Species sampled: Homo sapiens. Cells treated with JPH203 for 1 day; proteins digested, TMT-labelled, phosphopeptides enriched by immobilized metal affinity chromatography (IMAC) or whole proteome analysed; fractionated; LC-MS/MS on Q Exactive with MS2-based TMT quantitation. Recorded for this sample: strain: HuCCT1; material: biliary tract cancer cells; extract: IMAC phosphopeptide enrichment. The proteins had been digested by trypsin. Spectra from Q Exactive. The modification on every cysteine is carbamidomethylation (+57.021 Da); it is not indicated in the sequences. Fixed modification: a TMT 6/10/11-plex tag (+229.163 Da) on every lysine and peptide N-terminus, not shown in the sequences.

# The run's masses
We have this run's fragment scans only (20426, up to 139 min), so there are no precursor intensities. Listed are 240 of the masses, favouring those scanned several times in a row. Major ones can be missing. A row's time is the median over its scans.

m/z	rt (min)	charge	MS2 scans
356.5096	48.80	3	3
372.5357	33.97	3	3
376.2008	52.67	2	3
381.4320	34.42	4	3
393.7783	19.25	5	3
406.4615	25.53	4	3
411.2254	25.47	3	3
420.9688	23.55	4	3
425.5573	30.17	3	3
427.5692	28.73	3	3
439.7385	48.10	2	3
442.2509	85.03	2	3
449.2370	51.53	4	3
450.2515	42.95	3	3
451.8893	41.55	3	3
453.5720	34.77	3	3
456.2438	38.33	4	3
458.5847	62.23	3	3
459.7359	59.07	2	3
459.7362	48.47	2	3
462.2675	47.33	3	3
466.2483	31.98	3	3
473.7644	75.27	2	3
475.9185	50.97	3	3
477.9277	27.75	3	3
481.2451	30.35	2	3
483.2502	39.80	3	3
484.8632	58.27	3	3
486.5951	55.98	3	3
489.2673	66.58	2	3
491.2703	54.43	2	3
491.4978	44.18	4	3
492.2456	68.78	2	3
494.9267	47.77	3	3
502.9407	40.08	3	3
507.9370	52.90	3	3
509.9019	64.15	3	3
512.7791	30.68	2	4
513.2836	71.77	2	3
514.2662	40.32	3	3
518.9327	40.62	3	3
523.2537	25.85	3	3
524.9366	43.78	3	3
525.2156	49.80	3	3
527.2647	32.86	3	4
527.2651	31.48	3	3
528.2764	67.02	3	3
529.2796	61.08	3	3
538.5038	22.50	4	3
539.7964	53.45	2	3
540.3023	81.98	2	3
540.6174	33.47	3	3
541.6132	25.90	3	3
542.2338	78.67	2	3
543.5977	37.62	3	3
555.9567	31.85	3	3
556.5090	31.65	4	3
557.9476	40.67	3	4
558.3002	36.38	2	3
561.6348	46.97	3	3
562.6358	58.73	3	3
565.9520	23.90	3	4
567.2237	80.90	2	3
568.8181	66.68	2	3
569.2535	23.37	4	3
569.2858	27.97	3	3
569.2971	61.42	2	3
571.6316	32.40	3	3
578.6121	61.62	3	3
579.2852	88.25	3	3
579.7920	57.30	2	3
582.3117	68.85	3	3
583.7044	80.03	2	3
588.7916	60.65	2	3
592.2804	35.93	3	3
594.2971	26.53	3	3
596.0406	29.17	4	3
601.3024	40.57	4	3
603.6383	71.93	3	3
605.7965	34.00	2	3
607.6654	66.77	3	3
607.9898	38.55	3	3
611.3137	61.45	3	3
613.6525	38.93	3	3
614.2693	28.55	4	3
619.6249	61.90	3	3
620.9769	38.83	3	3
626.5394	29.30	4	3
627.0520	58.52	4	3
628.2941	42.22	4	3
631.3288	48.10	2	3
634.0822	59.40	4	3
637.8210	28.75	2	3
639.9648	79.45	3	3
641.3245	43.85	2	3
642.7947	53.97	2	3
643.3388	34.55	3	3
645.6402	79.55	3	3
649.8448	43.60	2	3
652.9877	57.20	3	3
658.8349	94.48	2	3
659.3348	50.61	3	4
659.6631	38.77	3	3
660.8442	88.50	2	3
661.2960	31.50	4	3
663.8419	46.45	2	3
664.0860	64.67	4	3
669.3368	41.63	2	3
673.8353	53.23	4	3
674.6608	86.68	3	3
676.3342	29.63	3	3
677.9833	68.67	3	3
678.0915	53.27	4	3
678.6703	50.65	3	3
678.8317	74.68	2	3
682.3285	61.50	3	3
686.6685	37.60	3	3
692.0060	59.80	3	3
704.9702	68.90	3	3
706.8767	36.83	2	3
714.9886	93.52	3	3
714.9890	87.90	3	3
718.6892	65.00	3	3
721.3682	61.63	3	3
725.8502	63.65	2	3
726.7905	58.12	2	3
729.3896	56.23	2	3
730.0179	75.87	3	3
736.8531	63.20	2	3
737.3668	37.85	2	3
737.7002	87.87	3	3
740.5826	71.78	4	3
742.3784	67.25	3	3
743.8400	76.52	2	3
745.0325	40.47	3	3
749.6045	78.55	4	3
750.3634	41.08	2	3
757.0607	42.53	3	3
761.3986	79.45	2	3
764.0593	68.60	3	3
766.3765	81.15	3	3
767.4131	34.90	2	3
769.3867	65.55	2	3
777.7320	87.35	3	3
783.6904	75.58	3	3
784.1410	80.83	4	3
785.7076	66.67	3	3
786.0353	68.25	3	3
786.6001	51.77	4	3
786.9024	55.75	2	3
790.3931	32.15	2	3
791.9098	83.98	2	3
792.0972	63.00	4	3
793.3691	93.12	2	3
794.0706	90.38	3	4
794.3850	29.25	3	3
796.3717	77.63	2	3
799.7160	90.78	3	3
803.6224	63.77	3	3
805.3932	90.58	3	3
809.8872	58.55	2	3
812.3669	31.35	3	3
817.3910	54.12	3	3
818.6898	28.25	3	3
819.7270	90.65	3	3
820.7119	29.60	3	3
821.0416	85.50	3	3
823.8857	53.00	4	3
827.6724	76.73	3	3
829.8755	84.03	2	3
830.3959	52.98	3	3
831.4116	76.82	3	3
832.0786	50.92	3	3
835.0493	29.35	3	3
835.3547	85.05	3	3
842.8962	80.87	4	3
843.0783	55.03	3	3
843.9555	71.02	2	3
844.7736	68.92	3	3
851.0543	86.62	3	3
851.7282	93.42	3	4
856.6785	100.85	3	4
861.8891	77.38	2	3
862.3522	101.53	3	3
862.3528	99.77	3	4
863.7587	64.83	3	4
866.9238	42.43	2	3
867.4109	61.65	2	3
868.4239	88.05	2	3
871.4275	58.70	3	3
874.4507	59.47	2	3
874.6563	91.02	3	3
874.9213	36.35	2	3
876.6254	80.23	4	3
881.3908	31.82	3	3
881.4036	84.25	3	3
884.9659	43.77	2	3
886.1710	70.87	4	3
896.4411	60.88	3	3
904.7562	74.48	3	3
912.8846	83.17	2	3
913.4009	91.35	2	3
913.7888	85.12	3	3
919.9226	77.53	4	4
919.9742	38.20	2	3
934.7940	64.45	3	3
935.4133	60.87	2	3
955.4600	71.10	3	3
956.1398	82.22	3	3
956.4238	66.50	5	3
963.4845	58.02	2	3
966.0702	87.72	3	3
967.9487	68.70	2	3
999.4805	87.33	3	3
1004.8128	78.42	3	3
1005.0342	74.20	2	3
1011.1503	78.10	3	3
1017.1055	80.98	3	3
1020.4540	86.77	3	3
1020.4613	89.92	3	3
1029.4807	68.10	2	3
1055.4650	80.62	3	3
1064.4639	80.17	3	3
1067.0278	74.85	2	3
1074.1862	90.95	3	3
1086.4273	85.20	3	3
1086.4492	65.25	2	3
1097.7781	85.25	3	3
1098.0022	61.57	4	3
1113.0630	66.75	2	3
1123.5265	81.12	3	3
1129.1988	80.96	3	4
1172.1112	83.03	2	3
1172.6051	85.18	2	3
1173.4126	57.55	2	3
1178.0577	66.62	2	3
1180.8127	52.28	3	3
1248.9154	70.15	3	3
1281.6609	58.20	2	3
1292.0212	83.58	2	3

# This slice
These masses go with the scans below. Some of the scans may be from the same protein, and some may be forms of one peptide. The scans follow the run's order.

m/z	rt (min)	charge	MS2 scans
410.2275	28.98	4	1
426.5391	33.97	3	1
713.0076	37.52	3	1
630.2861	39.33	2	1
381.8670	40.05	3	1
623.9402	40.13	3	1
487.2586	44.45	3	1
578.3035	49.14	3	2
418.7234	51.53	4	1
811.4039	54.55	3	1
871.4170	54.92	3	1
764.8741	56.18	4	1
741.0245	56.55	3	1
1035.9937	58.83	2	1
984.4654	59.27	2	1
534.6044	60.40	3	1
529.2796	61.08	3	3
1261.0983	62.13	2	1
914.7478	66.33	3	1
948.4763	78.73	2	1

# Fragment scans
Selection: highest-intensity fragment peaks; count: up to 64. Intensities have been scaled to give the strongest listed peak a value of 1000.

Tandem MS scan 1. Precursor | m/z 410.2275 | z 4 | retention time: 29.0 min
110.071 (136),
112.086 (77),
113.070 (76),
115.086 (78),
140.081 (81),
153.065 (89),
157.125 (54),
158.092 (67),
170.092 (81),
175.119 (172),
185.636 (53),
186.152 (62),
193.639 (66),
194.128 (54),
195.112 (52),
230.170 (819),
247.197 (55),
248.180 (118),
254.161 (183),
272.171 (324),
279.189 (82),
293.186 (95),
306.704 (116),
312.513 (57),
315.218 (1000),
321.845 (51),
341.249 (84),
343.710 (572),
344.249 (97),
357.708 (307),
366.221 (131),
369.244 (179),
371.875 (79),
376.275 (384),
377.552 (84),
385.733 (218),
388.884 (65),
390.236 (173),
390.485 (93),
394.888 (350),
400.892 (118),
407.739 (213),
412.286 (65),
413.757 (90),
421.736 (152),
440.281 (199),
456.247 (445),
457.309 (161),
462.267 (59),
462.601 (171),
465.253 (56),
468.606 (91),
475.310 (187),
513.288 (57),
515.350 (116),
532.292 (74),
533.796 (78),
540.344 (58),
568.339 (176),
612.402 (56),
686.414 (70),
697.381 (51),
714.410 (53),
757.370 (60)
Top candidate: RAQEQS[+79.9663]PRK, probability 99%
From: Cytokine-like nuclear factor N-PAC (GLYR1, Q49A26)
Labelled peaks: 112.086 (immonium R-NH3), 193.639 (b1^2), 230.170 (intact tag), 293.186 (b3^2), 306.704 (y3-NH3^2), 315.218 (y3^2), 357.708 (b4^2), 376.275 (y1), 385.733 (precursor-H3PO4^4), 413.757 (y5-H3PO4^2), 421.736 (b5^2), 440.281 (b2-NH3), 456.247 (b6-H3PO4^2), 457.309 (b2), 515.350 (y2-NH3), 568.339 (b3-NH3), 612.402 (y3-NH3), 686.414 (a4), 697.381 (b4-NH3), 714.410 (b4)

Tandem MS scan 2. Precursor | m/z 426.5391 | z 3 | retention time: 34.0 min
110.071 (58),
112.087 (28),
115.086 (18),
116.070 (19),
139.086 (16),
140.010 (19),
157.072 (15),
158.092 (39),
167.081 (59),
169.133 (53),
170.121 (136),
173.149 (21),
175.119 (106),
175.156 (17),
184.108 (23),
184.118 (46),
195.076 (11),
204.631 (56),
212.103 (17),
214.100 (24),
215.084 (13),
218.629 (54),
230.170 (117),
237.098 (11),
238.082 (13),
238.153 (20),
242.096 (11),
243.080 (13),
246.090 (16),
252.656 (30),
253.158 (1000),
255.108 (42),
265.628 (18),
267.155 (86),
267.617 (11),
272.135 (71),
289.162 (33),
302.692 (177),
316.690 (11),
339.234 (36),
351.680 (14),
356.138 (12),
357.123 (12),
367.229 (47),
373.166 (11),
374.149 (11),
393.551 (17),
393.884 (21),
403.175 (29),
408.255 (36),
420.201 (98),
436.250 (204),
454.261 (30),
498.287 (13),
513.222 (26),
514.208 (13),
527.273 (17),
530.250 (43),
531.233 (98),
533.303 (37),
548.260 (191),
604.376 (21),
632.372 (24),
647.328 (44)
Top candidate: HS[+79.9663]PVQMNR, probability 99%
From: F-BAR domain only protein 2 (FCHO2, Q0JRZ9)
Labelled peaks: 110.071 (immonium H), 112.087 (immonium R-NH3), 158.092 (y1-NH3), 175.119 (y1), 184.118 (b1^2), 218.629 (b2-H3PO4^2), 230.170 (intact tag), 267.155 (b3-H3PO4^2), 267.617 (b2^2), 272.135 (y2-NH3), 289.162 (y2), 316.690 (b4-H3PO4^2), 339.234 (a1), 367.229 (b1), 374.149 (internal QMN), 393.884 (precursor-H3PO4^3), 403.175 (y3-NH3), 420.201 (y3), 436.250 (b2-H3PO4), 530.250 (y4-H2O), 531.233 (y4-NH3), 533.303 (b3-H3PO4), 548.260 (y4), 632.372 (b4-H3PO4), 647.328 (y5)

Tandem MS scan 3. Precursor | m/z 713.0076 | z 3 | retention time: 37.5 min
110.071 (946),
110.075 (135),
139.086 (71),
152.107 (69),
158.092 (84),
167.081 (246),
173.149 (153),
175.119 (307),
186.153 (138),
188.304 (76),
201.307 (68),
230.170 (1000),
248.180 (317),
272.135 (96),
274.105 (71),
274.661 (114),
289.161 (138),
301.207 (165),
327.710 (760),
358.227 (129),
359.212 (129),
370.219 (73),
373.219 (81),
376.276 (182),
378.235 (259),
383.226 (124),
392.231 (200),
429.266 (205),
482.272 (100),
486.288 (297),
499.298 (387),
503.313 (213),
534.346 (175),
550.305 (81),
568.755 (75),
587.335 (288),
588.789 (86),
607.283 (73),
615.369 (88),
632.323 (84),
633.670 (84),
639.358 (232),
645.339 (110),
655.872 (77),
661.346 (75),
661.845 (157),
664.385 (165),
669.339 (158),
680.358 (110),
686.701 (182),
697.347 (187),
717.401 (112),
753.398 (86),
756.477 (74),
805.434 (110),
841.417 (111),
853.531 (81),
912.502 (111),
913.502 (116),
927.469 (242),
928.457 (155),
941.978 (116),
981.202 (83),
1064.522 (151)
Top candidate: AGAGM[+15.9949]ITQHSSNAS[+79.9663]PINR, probability 98%
From: SAFB-like transcription modulator (SLTM, Q9NWH9)
Labelled peaks: 110.071 (immonium H), 158.092 (y1-NH3), 175.119 (y1), 230.170 (intact tag), 272.135 (y2-NH3), 289.161 (y2), 301.207 (b1), 358.227 (b2), 429.266 (b3), 482.272 (y4-NH3), 486.288 (b4), 499.298 (y4), 639.358 (y6-H3PO4), 753.398 (y7-H3PO4), 927.469 (y9-H3PO4), 1064.522 (y10-H3PO4)

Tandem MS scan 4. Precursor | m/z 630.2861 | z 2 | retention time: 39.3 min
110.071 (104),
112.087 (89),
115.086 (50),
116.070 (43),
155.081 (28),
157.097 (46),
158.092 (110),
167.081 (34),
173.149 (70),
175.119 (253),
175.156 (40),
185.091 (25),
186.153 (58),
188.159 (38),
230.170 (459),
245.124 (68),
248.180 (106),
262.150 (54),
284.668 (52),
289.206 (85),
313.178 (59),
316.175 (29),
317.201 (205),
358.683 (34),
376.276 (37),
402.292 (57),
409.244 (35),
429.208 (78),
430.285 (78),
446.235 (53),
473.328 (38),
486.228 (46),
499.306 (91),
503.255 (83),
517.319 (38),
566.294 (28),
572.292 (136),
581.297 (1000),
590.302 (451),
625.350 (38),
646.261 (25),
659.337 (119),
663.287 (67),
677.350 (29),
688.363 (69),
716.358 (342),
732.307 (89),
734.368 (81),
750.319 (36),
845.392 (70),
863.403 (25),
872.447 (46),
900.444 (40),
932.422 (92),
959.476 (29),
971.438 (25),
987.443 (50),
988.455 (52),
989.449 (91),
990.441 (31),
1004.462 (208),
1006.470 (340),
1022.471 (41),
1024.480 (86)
Top candidate: SIS[+79.9663]CGPSSR, probability 99%
From: Isoform 2 of Myomegalin (PDE4DIP, Q5VU43-2) (or a close relative)
Labelled peaks: 112.087 (immonium R-NH3), 155.081 (internal GP), 157.097 (internal PS-CO), 158.092 (y1-NH3), 167.081 (internal PS-H2O), 175.119 (y1), 185.091 (internal PS), 230.170 (intact tag), 245.124 (y2-NH3), 262.150 (y2), 289.206 (a1), 317.201 (b1), 402.292 (a2), 429.208 (y4-NH3), 430.285 (b2), 446.235 (y4), 486.228 (y5-NH3), 499.306 (b3-H3PO4), 503.255 (y5), 581.297 (precursor-H3PO4^2), 646.261 (y6-NH3), 659.337 (b4-H3PO4), 663.287 (y6), 716.358 (b5-H3PO4), 732.307 (y7-H3PO4), 845.392 (y8-H3PO4), 900.444 (b7-H3PO4)

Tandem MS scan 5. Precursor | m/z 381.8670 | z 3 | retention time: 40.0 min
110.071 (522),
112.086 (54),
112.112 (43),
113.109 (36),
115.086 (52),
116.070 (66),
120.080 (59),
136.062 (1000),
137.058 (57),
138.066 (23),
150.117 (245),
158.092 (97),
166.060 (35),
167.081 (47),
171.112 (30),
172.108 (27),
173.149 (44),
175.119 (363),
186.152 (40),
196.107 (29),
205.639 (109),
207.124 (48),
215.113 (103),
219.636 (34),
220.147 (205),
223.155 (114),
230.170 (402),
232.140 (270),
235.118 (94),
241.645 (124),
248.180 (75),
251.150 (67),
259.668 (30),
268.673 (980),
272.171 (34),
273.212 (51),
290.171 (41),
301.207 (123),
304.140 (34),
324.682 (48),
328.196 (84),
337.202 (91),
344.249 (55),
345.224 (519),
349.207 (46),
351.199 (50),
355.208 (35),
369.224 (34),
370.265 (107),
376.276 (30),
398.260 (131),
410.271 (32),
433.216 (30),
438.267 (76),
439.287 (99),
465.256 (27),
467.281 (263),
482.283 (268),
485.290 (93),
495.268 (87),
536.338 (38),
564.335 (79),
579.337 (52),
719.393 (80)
Top candidate: PAS[+79.9663]PHIGR, probability 99%
From: Supervillin (SVIL, O95425)
Labelled peaks: 110.071 (immonium H), 112.086 (immonium R-NH3), 158.092 (y1-NH3), 175.119 (y1), 215.113 (y2-NH3), 230.170 (intact tag), 232.140 (y2), 241.645 (y4^2), 290.171 (y5^2), 324.682 (y6-H3PO4^2), 328.196 (y3-NH3), 345.224 (y3), 349.207 (precursor-H3PO4^3), 351.199 (b5-H3PO4^2), 370.265 (a2), 398.260 (b2), 465.256 (y4-NH3), 467.281 (b3-H3PO4), 482.283 (y4), 564.335 (b4-H3PO4), 579.337 (y5), 719.393 (y7-H3PO4)

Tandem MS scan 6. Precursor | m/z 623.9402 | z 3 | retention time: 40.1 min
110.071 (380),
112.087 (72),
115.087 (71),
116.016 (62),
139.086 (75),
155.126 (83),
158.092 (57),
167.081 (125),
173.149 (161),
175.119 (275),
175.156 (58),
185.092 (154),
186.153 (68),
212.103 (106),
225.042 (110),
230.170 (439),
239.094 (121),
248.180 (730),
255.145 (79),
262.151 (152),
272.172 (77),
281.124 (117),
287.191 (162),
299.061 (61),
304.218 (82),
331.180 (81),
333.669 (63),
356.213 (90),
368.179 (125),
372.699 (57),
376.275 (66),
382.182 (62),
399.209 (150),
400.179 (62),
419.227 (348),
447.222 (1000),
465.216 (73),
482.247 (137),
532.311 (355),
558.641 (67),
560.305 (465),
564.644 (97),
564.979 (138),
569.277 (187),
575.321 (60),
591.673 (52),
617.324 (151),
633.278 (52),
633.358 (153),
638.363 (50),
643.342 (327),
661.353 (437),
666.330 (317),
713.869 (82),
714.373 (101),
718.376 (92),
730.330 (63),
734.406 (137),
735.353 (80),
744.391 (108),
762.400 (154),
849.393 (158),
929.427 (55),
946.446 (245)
Top candidate: GCLTTPNS[+79.9663]PSM[+15.9949]HSR, probability 90%
From: Protein cordon-bleu (COBL, O75128)
Labelled peaks: 110.071 (immonium H), 112.087 (immonium R-NH3), 158.092 (y1-NH3), 167.081 (internal PS-H2O), 175.119 (y1), 185.092 (internal PS), 212.103 (internal PN), 230.170 (intact tag), 262.151 (y2), 287.191 (b1), 382.182 (y3-NH3), 399.209 (y3), 400.179 (y7-H3PO4^2), 419.227 (a2), 447.222 (b2), 482.247 (y4-CH4SO), 532.311 (a3), 560.305 (b3), 569.277 (y5-CH4SO), 633.278 (y5), 633.358 (a4), 643.342 (b4-H2O), 661.353 (b4), 666.330 (y6-CH4SO), 730.330 (y6), 734.406 (a5), 744.391 (b5-H2O), 762.400 (b5)

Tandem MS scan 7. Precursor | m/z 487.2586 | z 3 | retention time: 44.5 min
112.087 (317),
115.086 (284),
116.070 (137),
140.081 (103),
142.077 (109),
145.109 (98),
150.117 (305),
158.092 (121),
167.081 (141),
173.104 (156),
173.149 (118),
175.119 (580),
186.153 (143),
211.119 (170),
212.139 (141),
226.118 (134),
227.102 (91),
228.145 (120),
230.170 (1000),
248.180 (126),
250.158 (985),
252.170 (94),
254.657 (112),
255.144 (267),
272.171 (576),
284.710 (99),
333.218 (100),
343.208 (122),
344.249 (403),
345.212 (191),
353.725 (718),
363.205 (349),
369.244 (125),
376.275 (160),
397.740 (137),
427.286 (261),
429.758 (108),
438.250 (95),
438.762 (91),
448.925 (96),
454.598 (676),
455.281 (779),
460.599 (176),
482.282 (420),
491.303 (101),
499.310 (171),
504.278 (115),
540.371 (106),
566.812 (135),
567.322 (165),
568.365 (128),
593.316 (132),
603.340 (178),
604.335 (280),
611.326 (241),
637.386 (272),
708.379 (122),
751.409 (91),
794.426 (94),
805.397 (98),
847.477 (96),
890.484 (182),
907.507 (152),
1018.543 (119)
Top candidate: PQLS[+79.9663]PEARPR, probability 99%
From: a variant or close relative of Supervillin (SVIL, O95425)
Labelled peaks: 112.087 (immonium R-NH3), 158.092 (y1-NH3), 175.119 (y1), 227.102 (internal PE), 228.145 (internal AR), 230.170 (intact tag), 250.158 (y4^2), 255.144 (y2-NH3), 272.171 (y2), 363.205 (y6^2), 427.286 (a2), 438.250 (b2-NH3), 454.598 (precursor-H3PO4^3), 455.281 (b2), 482.282 (y4-NH3), 499.310 (y4), 540.371 (a3), 568.365 (b3), 611.326 (y5-NH3), 637.386 (b4-H3PO4), 708.379 (y6-NH3), 794.426 (y7-H3PO4), 907.507 (y8-H3PO4)

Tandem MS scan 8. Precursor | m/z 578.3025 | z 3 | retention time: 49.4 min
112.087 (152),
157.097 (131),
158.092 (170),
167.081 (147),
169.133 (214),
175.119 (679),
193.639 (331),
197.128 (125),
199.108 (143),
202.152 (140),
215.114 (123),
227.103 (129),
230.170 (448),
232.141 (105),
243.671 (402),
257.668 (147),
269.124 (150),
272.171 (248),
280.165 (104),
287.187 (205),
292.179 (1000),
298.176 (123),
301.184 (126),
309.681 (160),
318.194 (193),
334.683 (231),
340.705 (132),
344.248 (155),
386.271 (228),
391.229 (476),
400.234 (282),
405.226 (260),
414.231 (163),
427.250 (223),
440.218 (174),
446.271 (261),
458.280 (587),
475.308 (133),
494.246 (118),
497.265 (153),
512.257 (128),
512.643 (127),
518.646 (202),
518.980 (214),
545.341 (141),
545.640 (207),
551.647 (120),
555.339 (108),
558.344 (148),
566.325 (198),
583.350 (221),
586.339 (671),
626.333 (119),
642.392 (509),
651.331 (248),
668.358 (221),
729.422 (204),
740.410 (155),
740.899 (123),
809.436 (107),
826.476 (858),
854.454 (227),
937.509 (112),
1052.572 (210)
Top candidate: RQS[+79.9663]PEPSPVTLGR, probability 99%
From: Bromodomain adjacent to zinc finger domain protein 1A (BAZ1A, Q9NRL2)
Labelled peaks: 112.087 (immonium R-NH3), 158.092 (y1-NH3), 169.133 (internal PV-CO), 175.119 (y1), 193.639 (b1^2), 197.128 (internal PV), 199.108 (internal PE-CO), 215.114 (y2-NH3), 227.103 (internal PE), 230.170 (intact tag), 232.141 (y2), 257.668 (b2^2), 280.165 (internal PVT-H2O), 292.179 (b3-H3PO4^2), 298.176 (internal PVT), 340.705 (b4-H3PO4^2), 386.271 (b1), 405.226 (b5-H3PO4^2), 446.271 (y4), 497.265 (b7-H3PO4^2), 545.341 (y5), 545.640 (precursor-H3PO4^3), 583.350 (b3-H3PO4), 642.392 (y6), 729.422 (y7), 826.476 (y8), 937.509 (y9-H2O), 1052.572 (y10)

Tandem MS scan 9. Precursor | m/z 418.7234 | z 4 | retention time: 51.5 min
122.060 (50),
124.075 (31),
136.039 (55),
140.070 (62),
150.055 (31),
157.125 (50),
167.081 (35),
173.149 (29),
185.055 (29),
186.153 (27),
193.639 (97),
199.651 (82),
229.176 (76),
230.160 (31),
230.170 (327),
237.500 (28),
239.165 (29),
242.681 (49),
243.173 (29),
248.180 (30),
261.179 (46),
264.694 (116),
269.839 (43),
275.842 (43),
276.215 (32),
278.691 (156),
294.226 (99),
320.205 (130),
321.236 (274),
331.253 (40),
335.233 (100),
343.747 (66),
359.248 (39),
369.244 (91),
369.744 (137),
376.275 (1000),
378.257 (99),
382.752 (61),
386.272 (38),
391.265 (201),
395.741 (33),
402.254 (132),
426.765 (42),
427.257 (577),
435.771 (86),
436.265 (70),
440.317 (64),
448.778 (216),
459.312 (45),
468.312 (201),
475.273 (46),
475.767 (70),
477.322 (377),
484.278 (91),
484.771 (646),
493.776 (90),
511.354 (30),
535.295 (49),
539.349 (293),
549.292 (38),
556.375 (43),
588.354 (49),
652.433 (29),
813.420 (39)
Top candidate: RVALS[+79.9663]DDETK, probability 99%
From: DNA polymerase delta subunit 3 (POLD3, Q15054)
Labelled peaks: 193.639 (b1^2), 230.160 (y2-H2O^2), 230.170 (intact tag), 239.165 (y2^2), 243.173 (b2^2), 278.691 (b3^2), 335.233 (b4^2), 359.248 (y1-NH3), 369.744 (b5-H3PO4^2), 376.275 (y1), 386.272 (b1), 427.257 (b6-H3PO4^2), 459.312 (y2-H2O), 468.312 (b2-NH3), 477.322 (y2), 484.771 (b7-H3PO4^2), 539.349 (b3-NH3), 549.292 (b8-H3PO4^2), 556.375 (b3), 588.354 (y3-H2O), 652.433 (b4-NH3)

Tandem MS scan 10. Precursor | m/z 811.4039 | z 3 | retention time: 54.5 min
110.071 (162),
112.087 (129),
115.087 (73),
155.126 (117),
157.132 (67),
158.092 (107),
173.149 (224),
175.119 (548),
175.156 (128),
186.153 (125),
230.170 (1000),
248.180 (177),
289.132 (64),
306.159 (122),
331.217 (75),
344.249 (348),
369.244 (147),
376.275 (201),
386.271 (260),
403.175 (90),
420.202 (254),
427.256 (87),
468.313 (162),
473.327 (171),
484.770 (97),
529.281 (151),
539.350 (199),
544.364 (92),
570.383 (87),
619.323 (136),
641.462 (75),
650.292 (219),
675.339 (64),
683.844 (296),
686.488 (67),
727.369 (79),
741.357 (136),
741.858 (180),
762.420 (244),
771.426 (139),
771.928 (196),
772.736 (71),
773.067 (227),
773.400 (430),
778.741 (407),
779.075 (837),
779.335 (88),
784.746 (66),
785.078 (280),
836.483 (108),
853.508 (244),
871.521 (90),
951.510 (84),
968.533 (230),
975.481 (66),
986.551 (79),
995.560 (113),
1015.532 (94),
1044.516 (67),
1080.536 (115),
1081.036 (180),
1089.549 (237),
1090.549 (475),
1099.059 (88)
Top candidate: RVALS[+79.9663]DDETKETENMR, probability 99%
From: DNA polymerase delta subunit 3 (POLD3, Q15054)
Labelled peaks: 112.087 (immonium R-NH3), 158.092 (y1-NH3), 175.119 (y1), 230.170 (intact tag), 289.132 (y2-NH3), 306.159 (y2), 386.271 (b1), 403.175 (y3-NH3), 420.202 (y3), 427.256 (b6-H3PO4^2), 468.313 (b2-NH3), 484.770 (b7-H3PO4^2), 539.350 (b3-NH3), 619.323 (y8^2), 650.292 (y5), 683.844 (y9^2), 741.357 (y10^2), 741.858 (y10^2 isotope), 778.741 (precursor-H3PO4^3), 779.075 (precursor-H3PO4^3 isotope), 779.335 (y6), 853.508 (b6-H3PO4), 968.533 (b7-H3PO4)

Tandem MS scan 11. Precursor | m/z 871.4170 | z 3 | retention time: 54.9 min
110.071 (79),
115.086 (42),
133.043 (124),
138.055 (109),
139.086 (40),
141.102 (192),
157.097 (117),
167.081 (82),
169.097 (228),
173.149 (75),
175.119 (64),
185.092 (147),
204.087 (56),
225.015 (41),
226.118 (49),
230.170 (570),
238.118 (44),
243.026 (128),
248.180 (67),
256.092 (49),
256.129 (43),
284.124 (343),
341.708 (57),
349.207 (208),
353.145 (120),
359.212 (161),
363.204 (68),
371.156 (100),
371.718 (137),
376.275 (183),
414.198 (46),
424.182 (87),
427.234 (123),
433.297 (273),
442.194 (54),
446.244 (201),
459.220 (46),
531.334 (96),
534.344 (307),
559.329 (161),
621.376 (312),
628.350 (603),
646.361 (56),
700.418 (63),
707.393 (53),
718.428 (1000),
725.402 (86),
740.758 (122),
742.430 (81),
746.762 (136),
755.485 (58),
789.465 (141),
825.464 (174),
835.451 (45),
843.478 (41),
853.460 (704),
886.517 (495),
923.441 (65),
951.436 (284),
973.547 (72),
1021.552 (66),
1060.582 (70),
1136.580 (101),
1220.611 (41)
Top candidate: ESIS[+79.9663]PQPADSACSSPAPSTGK, probability 99%
From: Sentrin-specific protease 6 (SENP6, Q9GZR1)
Labelled peaks: 133.043 (immonium C(cam)), 141.102 (internal PA-CO), 157.097 (internal SP-CO), 167.081 (internal SP-H2O), 169.097 (internal PA), 185.092 (internal SP), 226.118 (internal PQ), 230.170 (intact tag), 238.118 (internal SPA-H2O), 256.129 (internal SPA), 284.124 (internal PAD), 359.212 (b1), 371.156 (internal PADS), 376.275 (y1), 433.297 (y2), 442.194 (internal PADSA), 446.244 (b2), 531.334 (a3), 534.344 (y3), 559.329 (b3), 621.376 (y4), 628.350 (b4-H3PO4), 700.418 (y5-H2O), 718.428 (y5), 725.402 (b5-H3PO4), 789.465 (y6), 853.460 (b6-H3PO4), 886.517 (y7), 923.441 (a6), 951.436 (b6), 973.547 (y8), 1021.552 (b8-H3PO4), 1060.582 (y9), 1136.580 (b9-H3PO4), 1220.611 (y10)

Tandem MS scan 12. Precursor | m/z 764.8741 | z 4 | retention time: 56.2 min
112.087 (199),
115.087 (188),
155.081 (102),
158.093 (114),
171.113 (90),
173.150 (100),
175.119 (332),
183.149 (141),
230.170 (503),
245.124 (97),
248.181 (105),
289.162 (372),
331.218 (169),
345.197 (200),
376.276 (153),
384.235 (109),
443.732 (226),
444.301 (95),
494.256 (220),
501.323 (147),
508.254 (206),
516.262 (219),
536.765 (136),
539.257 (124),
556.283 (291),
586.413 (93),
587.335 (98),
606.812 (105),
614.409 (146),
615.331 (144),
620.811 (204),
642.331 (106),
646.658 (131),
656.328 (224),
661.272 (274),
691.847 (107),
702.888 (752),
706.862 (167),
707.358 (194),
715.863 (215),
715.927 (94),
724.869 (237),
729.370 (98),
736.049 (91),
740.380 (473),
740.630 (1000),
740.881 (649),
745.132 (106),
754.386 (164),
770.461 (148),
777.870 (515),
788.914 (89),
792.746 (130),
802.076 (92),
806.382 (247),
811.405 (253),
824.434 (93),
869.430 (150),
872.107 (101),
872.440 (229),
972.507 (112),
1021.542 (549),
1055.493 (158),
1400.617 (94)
Top candidate: DGGGVRDEGPAAAGDGLGRPLGPTPS[+79.9663]QSR, probability 65% or DGGGVRDEGPAAAGDGLGRPLGPTPSQS[+79.9663]R, probability 20% or DGGGVRDEGPAAAGDGLGRPLGPT[+79.9663]PSQSR, probability 15%
Same sequence; the site is what is uncertain.
From: Solute carrier family 12 member 2 (SLC12A2, P55011)
Labelled peaks (first sequence): 112.087 (immonium R-NH3), 155.081 (internal GP), 158.093 (y1-NH3), 171.113 (internal GL), 175.119 (y1), 230.170 (intact tag), 245.124 (y2-NH3), 345.197 (b1), 384.235 (internal GLGR), 443.732 (b7^2), 508.254 (b8^2), 516.262 (b4), 536.765 (b9^2), 556.283 (y5-H3PO4), 587.335 (a5), 615.331 (b5), 620.811 (b11^2), 646.658 (b19^3), 656.328 (b12^2), 691.847 (b13^2), 702.888 (y14-H3PO4^2), 740.380 (precursor-H3PO4^4), 740.630 (precursor-H3PO4^4 isotope), 740.881 (precursor-H3PO4^4 2nd isotope), 754.386 (y7-H3PO4), 777.870 (b15^2), 788.914 (y16-H3PO4^2), 806.382 (b16^2), 811.405 (y8-H3PO4), 824.434 (y17-H3PO4^2), 869.430 (b7-NH3), 972.507 (y21-H3PO4^2), 1021.542 (y10-H3PO4), 1055.493 (b9-NH3)

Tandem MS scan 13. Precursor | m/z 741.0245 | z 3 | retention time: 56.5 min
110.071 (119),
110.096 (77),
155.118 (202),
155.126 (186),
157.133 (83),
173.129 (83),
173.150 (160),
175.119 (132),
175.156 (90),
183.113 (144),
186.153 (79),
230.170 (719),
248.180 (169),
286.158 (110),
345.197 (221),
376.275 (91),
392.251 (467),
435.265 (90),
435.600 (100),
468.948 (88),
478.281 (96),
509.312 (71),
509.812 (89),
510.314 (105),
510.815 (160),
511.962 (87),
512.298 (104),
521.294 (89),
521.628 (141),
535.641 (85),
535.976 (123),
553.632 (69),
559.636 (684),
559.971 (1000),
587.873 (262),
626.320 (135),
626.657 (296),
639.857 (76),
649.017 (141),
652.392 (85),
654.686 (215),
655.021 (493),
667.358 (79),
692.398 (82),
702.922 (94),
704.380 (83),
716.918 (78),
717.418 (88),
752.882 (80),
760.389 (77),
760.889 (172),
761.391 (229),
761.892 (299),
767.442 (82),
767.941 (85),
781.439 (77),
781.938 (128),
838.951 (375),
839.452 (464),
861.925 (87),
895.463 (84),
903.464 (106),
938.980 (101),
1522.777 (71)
Top candidate: DKKDEEEDMS[+79.9663]LD, probability 90%
From: Proteasomal ubiquitin receptor ADRM1 (ADRM1, Q16186)
Labelled peaks: 230.170 (intact tag), 345.197 (b1), 587.873 (b4^2), 652.392 (b5^2), 716.918 (b6^2), 717.418 (b6^2 isotope), 781.439 (b7^2), 781.938 (b7^2 isotope), 838.951 (b8^2), 839.452 (b8^2 isotope), 895.463 (b9-H2O^2), 938.980 (b10-H3PO4^2)

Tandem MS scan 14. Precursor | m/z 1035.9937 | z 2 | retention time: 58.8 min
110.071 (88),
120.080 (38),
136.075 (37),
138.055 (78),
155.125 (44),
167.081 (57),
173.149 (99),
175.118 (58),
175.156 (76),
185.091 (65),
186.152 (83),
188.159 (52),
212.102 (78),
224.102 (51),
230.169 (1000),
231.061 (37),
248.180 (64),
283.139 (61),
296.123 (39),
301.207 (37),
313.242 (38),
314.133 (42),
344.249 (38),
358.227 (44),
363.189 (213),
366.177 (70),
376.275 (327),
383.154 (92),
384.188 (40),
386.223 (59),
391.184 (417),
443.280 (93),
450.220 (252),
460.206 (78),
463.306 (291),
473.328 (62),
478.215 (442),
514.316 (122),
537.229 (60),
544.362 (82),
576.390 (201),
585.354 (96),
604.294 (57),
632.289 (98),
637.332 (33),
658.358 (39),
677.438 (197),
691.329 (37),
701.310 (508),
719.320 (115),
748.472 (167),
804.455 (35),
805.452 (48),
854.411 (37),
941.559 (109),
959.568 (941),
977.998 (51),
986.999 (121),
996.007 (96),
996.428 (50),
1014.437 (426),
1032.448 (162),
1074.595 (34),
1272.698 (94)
Top candidate: CSPGS[+79.9663]PTDPNATLSK via the M+1 peak, probability 85%
From: Forkhead box protein J2 (FOXJ2, Q9P0K8)
Labelled peaks: 230.169 (intact tag), 283.139 (internal PNA), 296.123 (internal PTD-H2O), 314.133 (internal PTD), 376.275 (y1), 384.188 (internal PNAT), 463.306 (y2), 576.390 (y3), 677.438 (y4), 748.472 (y5), 941.559 (y7-H2O), 959.568 (y7), 1074.595 (y8), 1272.698 (y10)

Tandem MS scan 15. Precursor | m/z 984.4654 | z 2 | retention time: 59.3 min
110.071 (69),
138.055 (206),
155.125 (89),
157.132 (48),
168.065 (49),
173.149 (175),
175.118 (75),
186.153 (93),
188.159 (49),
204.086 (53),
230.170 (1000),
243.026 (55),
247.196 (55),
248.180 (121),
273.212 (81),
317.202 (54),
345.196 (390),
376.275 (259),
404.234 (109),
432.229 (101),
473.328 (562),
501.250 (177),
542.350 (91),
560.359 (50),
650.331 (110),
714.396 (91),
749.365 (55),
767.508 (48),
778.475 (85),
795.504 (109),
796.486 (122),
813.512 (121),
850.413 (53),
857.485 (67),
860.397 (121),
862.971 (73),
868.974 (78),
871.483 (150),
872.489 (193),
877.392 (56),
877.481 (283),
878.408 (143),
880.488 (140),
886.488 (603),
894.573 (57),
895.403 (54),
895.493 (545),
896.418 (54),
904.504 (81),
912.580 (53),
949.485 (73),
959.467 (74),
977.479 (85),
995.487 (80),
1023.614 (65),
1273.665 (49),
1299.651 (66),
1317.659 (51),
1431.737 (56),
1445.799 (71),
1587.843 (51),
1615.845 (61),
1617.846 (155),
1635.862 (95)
Top candidate: DSS[+79.9663]FTEVPRS[+79.9663]PK, probability 55% or DSSFT[+79.9663]EVPRS[+79.9663]PK, probability 40% or DSS[+79.9663]FT[+79.9663]EVPRSPK, probability 5%
Same sequence; the site is what is uncertain.
From: Supervillin (SVIL, O95425)
Labelled peaks (first sequence): 230.170 (intact tag), 317.202 (a1), 345.196 (b1), 376.275 (y1), 404.234 (a2), 432.229 (b2), 473.328 (y2), 501.250 (b3-H3PO4), 542.350 (y3-H3PO4), 749.365 (b5-H3PO4), 795.504 (y5-H3PO4), 878.408 (b6-H3PO4), 894.573 (y6-H3PO4), 977.479 (b7-H3PO4), 1023.614 (y7-H3PO4)

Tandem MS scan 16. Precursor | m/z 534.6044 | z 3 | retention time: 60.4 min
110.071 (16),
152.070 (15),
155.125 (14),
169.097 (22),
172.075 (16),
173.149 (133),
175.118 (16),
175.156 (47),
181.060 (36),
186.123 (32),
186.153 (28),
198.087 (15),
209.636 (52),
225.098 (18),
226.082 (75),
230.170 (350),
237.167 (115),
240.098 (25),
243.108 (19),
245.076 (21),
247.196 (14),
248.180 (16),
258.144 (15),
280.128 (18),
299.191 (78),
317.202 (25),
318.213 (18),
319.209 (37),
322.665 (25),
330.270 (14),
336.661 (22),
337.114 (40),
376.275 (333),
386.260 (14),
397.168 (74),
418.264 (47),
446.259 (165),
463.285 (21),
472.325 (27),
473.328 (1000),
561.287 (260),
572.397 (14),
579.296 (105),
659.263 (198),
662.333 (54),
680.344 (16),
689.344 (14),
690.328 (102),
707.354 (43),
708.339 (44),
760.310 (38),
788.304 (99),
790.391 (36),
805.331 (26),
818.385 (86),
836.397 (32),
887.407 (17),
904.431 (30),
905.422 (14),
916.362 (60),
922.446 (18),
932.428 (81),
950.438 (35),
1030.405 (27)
Top candidate: S[+79.9663]FDEQNVPK, probability 99%
From: Supervillin (SVIL, O95425)
Labelled peaks: 230.170 (intact tag), 237.167 (y2^2), 243.108 (internal QN), 245.076 (internal DE), 376.275 (y1), 397.168 (b1), 446.259 (b2-H3PO4), 473.328 (y2), 561.287 (b3-H3PO4), 572.397 (y3), 659.263 (b3), 690.328 (b4-H3PO4), 760.310 (a4), 788.304 (b4), 818.385 (b5-H3PO4), 916.362 (b5), 932.428 (b6-H3PO4), 1030.405 (b6)

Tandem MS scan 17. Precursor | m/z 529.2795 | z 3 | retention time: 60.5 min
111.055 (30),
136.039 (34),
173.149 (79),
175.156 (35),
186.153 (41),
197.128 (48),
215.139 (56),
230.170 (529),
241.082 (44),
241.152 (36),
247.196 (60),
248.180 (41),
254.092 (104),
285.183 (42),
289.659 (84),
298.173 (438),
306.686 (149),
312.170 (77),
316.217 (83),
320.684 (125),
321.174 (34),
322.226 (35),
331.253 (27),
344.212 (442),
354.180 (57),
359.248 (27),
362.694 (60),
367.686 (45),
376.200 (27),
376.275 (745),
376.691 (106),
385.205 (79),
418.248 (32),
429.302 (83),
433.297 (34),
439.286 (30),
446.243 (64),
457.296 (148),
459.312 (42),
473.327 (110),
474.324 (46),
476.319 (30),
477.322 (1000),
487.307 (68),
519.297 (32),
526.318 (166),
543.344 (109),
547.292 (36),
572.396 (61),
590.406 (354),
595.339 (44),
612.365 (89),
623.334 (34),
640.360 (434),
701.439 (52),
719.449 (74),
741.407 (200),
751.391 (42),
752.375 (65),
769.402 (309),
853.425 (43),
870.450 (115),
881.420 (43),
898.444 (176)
Top candidate: NLS[+79.9663]NEELTK, probability 99%
From: F-BAR domain only protein 2 (FCHO2, Q0JRZ9)
Labelled peaks: 197.128 (internal LT-H2O), 215.139 (internal LT), 230.170 (intact tag), 316.217 (a1), 344.212 (b1), 359.248 (y1-NH3), 376.275 (y1), 429.302 (a2), 439.286 (b2-H2O), 457.296 (b2), 459.312 (y2-H2O), 477.322 (y2), 526.318 (b3-H3PO4), 572.396 (y3-H2O), 590.406 (y3), 640.360 (b4-H3PO4), 701.439 (y4-H2O), 719.449 (y4), 769.402 (b5-H3PO4), 898.444 (b6-H3PO4)

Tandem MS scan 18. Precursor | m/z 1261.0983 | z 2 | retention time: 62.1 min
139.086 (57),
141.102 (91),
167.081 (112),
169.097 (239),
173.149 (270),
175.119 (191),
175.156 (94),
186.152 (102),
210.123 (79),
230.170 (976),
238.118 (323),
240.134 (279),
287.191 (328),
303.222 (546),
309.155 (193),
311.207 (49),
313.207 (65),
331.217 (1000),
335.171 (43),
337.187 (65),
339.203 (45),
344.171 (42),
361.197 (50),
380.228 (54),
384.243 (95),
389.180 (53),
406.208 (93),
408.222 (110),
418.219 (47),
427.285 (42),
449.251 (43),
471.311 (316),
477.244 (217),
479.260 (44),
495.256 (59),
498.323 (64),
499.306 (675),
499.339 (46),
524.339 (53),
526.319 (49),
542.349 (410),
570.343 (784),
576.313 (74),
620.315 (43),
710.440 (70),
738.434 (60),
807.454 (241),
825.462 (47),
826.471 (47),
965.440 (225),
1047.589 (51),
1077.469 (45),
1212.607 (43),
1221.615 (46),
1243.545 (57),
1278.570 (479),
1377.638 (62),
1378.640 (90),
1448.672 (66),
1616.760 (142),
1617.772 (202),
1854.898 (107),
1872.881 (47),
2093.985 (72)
Top candidate: TPAAPAS[+79.9663]PAAVPSEGSGGSTTGWR, probability 99%
From: Major centromere autoantigen B (CENPB, P07199)
Labelled peaks: 141.102 (internal PA-CO), 169.097 (internal PA), 175.119 (y1), 230.170 (intact tag), 240.134 (internal PAA), 303.222 (a1), 331.217 (b1), 337.187 (internal PAAP), 339.203 (internal PAAV), 344.171 (y2-NH3), 361.197 (y2), 408.222 (internal PAAPA), 418.219 (y3), 471.311 (a3), 499.306 (b3), 542.349 (a4), 570.343 (b4), 620.315 (y5), 710.440 (a6), 738.434 (b6), 807.454 (b7-H3PO4), 965.440 (y10), 1278.570 (y13), 1377.638 (y14), 1378.640 (y14 isotope), 1448.672 (y15), 1616.760 (y17), 1617.772 (y17 isotope)

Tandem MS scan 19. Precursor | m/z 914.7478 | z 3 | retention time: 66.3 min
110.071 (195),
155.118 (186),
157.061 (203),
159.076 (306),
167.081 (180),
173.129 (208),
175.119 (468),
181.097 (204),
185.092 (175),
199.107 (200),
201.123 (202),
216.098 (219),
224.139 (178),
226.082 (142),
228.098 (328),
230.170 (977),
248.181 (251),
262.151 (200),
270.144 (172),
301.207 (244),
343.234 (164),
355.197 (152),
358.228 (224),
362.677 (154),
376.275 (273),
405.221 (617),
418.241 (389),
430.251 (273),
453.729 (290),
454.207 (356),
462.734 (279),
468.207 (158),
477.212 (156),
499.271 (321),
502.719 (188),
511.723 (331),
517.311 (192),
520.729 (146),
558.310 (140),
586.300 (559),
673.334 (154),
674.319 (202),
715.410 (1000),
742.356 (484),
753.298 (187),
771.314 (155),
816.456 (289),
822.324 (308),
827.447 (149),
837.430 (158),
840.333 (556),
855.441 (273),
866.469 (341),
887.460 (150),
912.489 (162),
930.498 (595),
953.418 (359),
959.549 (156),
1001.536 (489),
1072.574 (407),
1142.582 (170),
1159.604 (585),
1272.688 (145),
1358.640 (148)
Top candidate: AES[+79.9663]SSS[+79.9663]ISSSASLSAANTPTVGVSR, probability 80% or AESS[+79.9663]SS[+79.9663]ISSSASLSAANTPTVGVSR, probability 5%
Same sequence; the site is what is uncertain.
From: F-BAR domain only protein 2 (FCHO2, Q0JRZ9)
Labelled peaks (first sequence): 159.076 (internal SA), 173.129 (internal IS-CO), 175.119 (y1), 181.097 (internal TP-H2O), 199.107 (internal TP), 201.123 (internal IS), 216.098 (internal NT), 230.170 (intact tag), 262.151 (y2), 301.207 (b1), 355.197 (internal PTVG), 418.241 (y4), 430.251 (b2), 499.271 (b3-H3PO4), 517.311 (y5), 586.300 (b4-H3PO4), 673.334 (b5-H3PO4), 715.410 (y7), 753.298 (b5-H2O), 771.314 (b5), 816.456 (y8), 837.430 (y18-H2O^2), 840.333 (b6-H3PO4), 912.489 (y9-H2O), 930.498 (y9), 953.418 (b7-H3PO4), 1001.536 (y10), 1072.574 (y11), 1142.582 (y12-NH3), 1159.604 (y12), 1272.688 (y13)

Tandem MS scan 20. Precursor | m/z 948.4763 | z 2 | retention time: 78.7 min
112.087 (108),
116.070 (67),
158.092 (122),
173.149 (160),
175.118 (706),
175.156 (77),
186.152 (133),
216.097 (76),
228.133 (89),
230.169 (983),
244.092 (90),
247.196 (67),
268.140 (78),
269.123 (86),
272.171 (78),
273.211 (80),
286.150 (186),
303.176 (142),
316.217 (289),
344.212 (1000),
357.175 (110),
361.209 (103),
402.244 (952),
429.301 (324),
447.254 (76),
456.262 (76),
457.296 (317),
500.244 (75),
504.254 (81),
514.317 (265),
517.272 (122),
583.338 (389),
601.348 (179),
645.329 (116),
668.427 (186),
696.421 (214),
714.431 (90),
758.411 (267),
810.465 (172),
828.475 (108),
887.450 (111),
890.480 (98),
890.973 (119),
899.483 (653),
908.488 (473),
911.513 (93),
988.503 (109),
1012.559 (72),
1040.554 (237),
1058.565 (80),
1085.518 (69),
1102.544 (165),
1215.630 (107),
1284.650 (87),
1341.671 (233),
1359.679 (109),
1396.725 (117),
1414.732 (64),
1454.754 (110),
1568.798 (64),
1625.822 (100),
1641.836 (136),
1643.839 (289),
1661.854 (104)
Top candidate: NLGS[+79.9663]INTELQDVQR, probability 99%
From: Vesicle-trafficking protein SEC22b (SEC22B, O75396)
Labelled peaks: 112.087 (immonium R-NH3), 158.092 (y1-NH3), 175.118 (y1), 216.097 (internal NT), 228.133 (internal IN), 230.169 (intact tag), 244.092 (internal QD), 286.150 (y2-NH3), 303.176 (y2), 316.217 (a1), 344.212 (b1), 357.175 (internal LQD), 402.244 (y3), 429.301 (a2), 457.296 (b2), 500.244 (y4-NH3), 514.317 (b3), 517.272 (y4), 583.338 (b4-H3PO4), 645.329 (y5), 696.421 (b5-H3PO4), 758.411 (y6), 810.465 (b6-H3PO4), 887.450 (y7), 899.483 (precursor-H3PO4^2), 911.513 (b7-H3PO4), 988.503 (y8), 1040.554 (b8-H3PO4), 1085.518 (y9-NH3), 1102.544 (y9), 1215.630 (y10), 1284.650 (y11-H3PO4), 1341.671 (y12-H3PO4), 1396.725 (b11-H3PO4), 1454.754 (y13-H3PO4)

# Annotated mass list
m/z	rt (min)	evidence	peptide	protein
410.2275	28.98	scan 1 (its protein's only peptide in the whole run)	RAQEQS[+79.9663]PRK	GLYR1 (rests on one peptide)
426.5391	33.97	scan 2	HS[+79.9663]PVQMNR	FCHO2
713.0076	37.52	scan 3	AGAGM[+15.9949]ITQHSSNAS[+79.9663]PINR	SLTM
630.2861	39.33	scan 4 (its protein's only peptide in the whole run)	SIS[+79.9663]CGPSSR	PDE4DIP (or a close relative) (rests on one peptide)
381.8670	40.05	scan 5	PAS[+79.9663]PHIGR	SVIL
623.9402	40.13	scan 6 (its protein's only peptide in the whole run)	GCLTTPNS[+79.9663]PSM[+15.9949]HSR	COBL (rests on one peptide)
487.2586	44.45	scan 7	PQLS[+79.9663]PEARPR	a variant or close relative of SVIL
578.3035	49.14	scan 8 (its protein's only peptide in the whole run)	RQS[+79.9663]PEPSPVTLGR	BAZ1A (rests on one peptide)
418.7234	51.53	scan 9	RVALS[+79.9663]DDETK	POLD3
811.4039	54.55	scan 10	RVALS[+79.9663]DDETKETENMR	POLD3
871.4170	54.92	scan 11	ESIS[+79.9663]PQPADSACSSPAPSTGK	SENP6
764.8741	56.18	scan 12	DGGGVRDEGPAAAGDGLGRPLGPTPS[+79.9663]QSR (site uncertain)	SLC12A2
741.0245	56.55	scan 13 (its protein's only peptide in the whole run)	DKKDEEEDMS[+79.9663]LD	ADRM1 (rests on one peptide)
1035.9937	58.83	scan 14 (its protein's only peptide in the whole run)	CSPGS[+79.9663]PTDPNATLSK via the M+1 peak	FOXJ2 (rests on one peptide)
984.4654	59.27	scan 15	DSS[+79.9663]FTEVPRS[+79.9663]PK (site uncertain)	SVIL
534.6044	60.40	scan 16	S[+79.9663]FDEQNVPK	SVIL
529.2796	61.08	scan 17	NLS[+79.9663]NEELTK	FCHO2
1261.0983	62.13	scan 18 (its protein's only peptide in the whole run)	TPAAPAS[+79.9663]PAAVPSEGSGGSTTGWR	CENPB (rests on one peptide)
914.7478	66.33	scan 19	AES[+79.9663]SSS[+79.9663]ISSSASLSAANTPTVGVSR (site uncertain)	FCHO2
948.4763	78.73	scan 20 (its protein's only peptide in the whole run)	NLGS[+79.9663]INTELQDVQR	SEC22B (rests on one peptide)

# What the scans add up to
- Scans 2, 17 and 19: 3 peptides of F-BAR domain only protein 2 (FCHO2, Q0JRZ9). These scans cover residues 393-409 and 506-530 of its 810 residues.
- Scans 5, 7, 15 and 16: 4 peptides of Supervillin (SVIL, O95425) or of its close relatives.
- Scans 9 and 10: 2 peptides of DNA polymerase delta subunit 3 (POLD3, Q15054). These scans cover residues 303-318 of its 466 residues.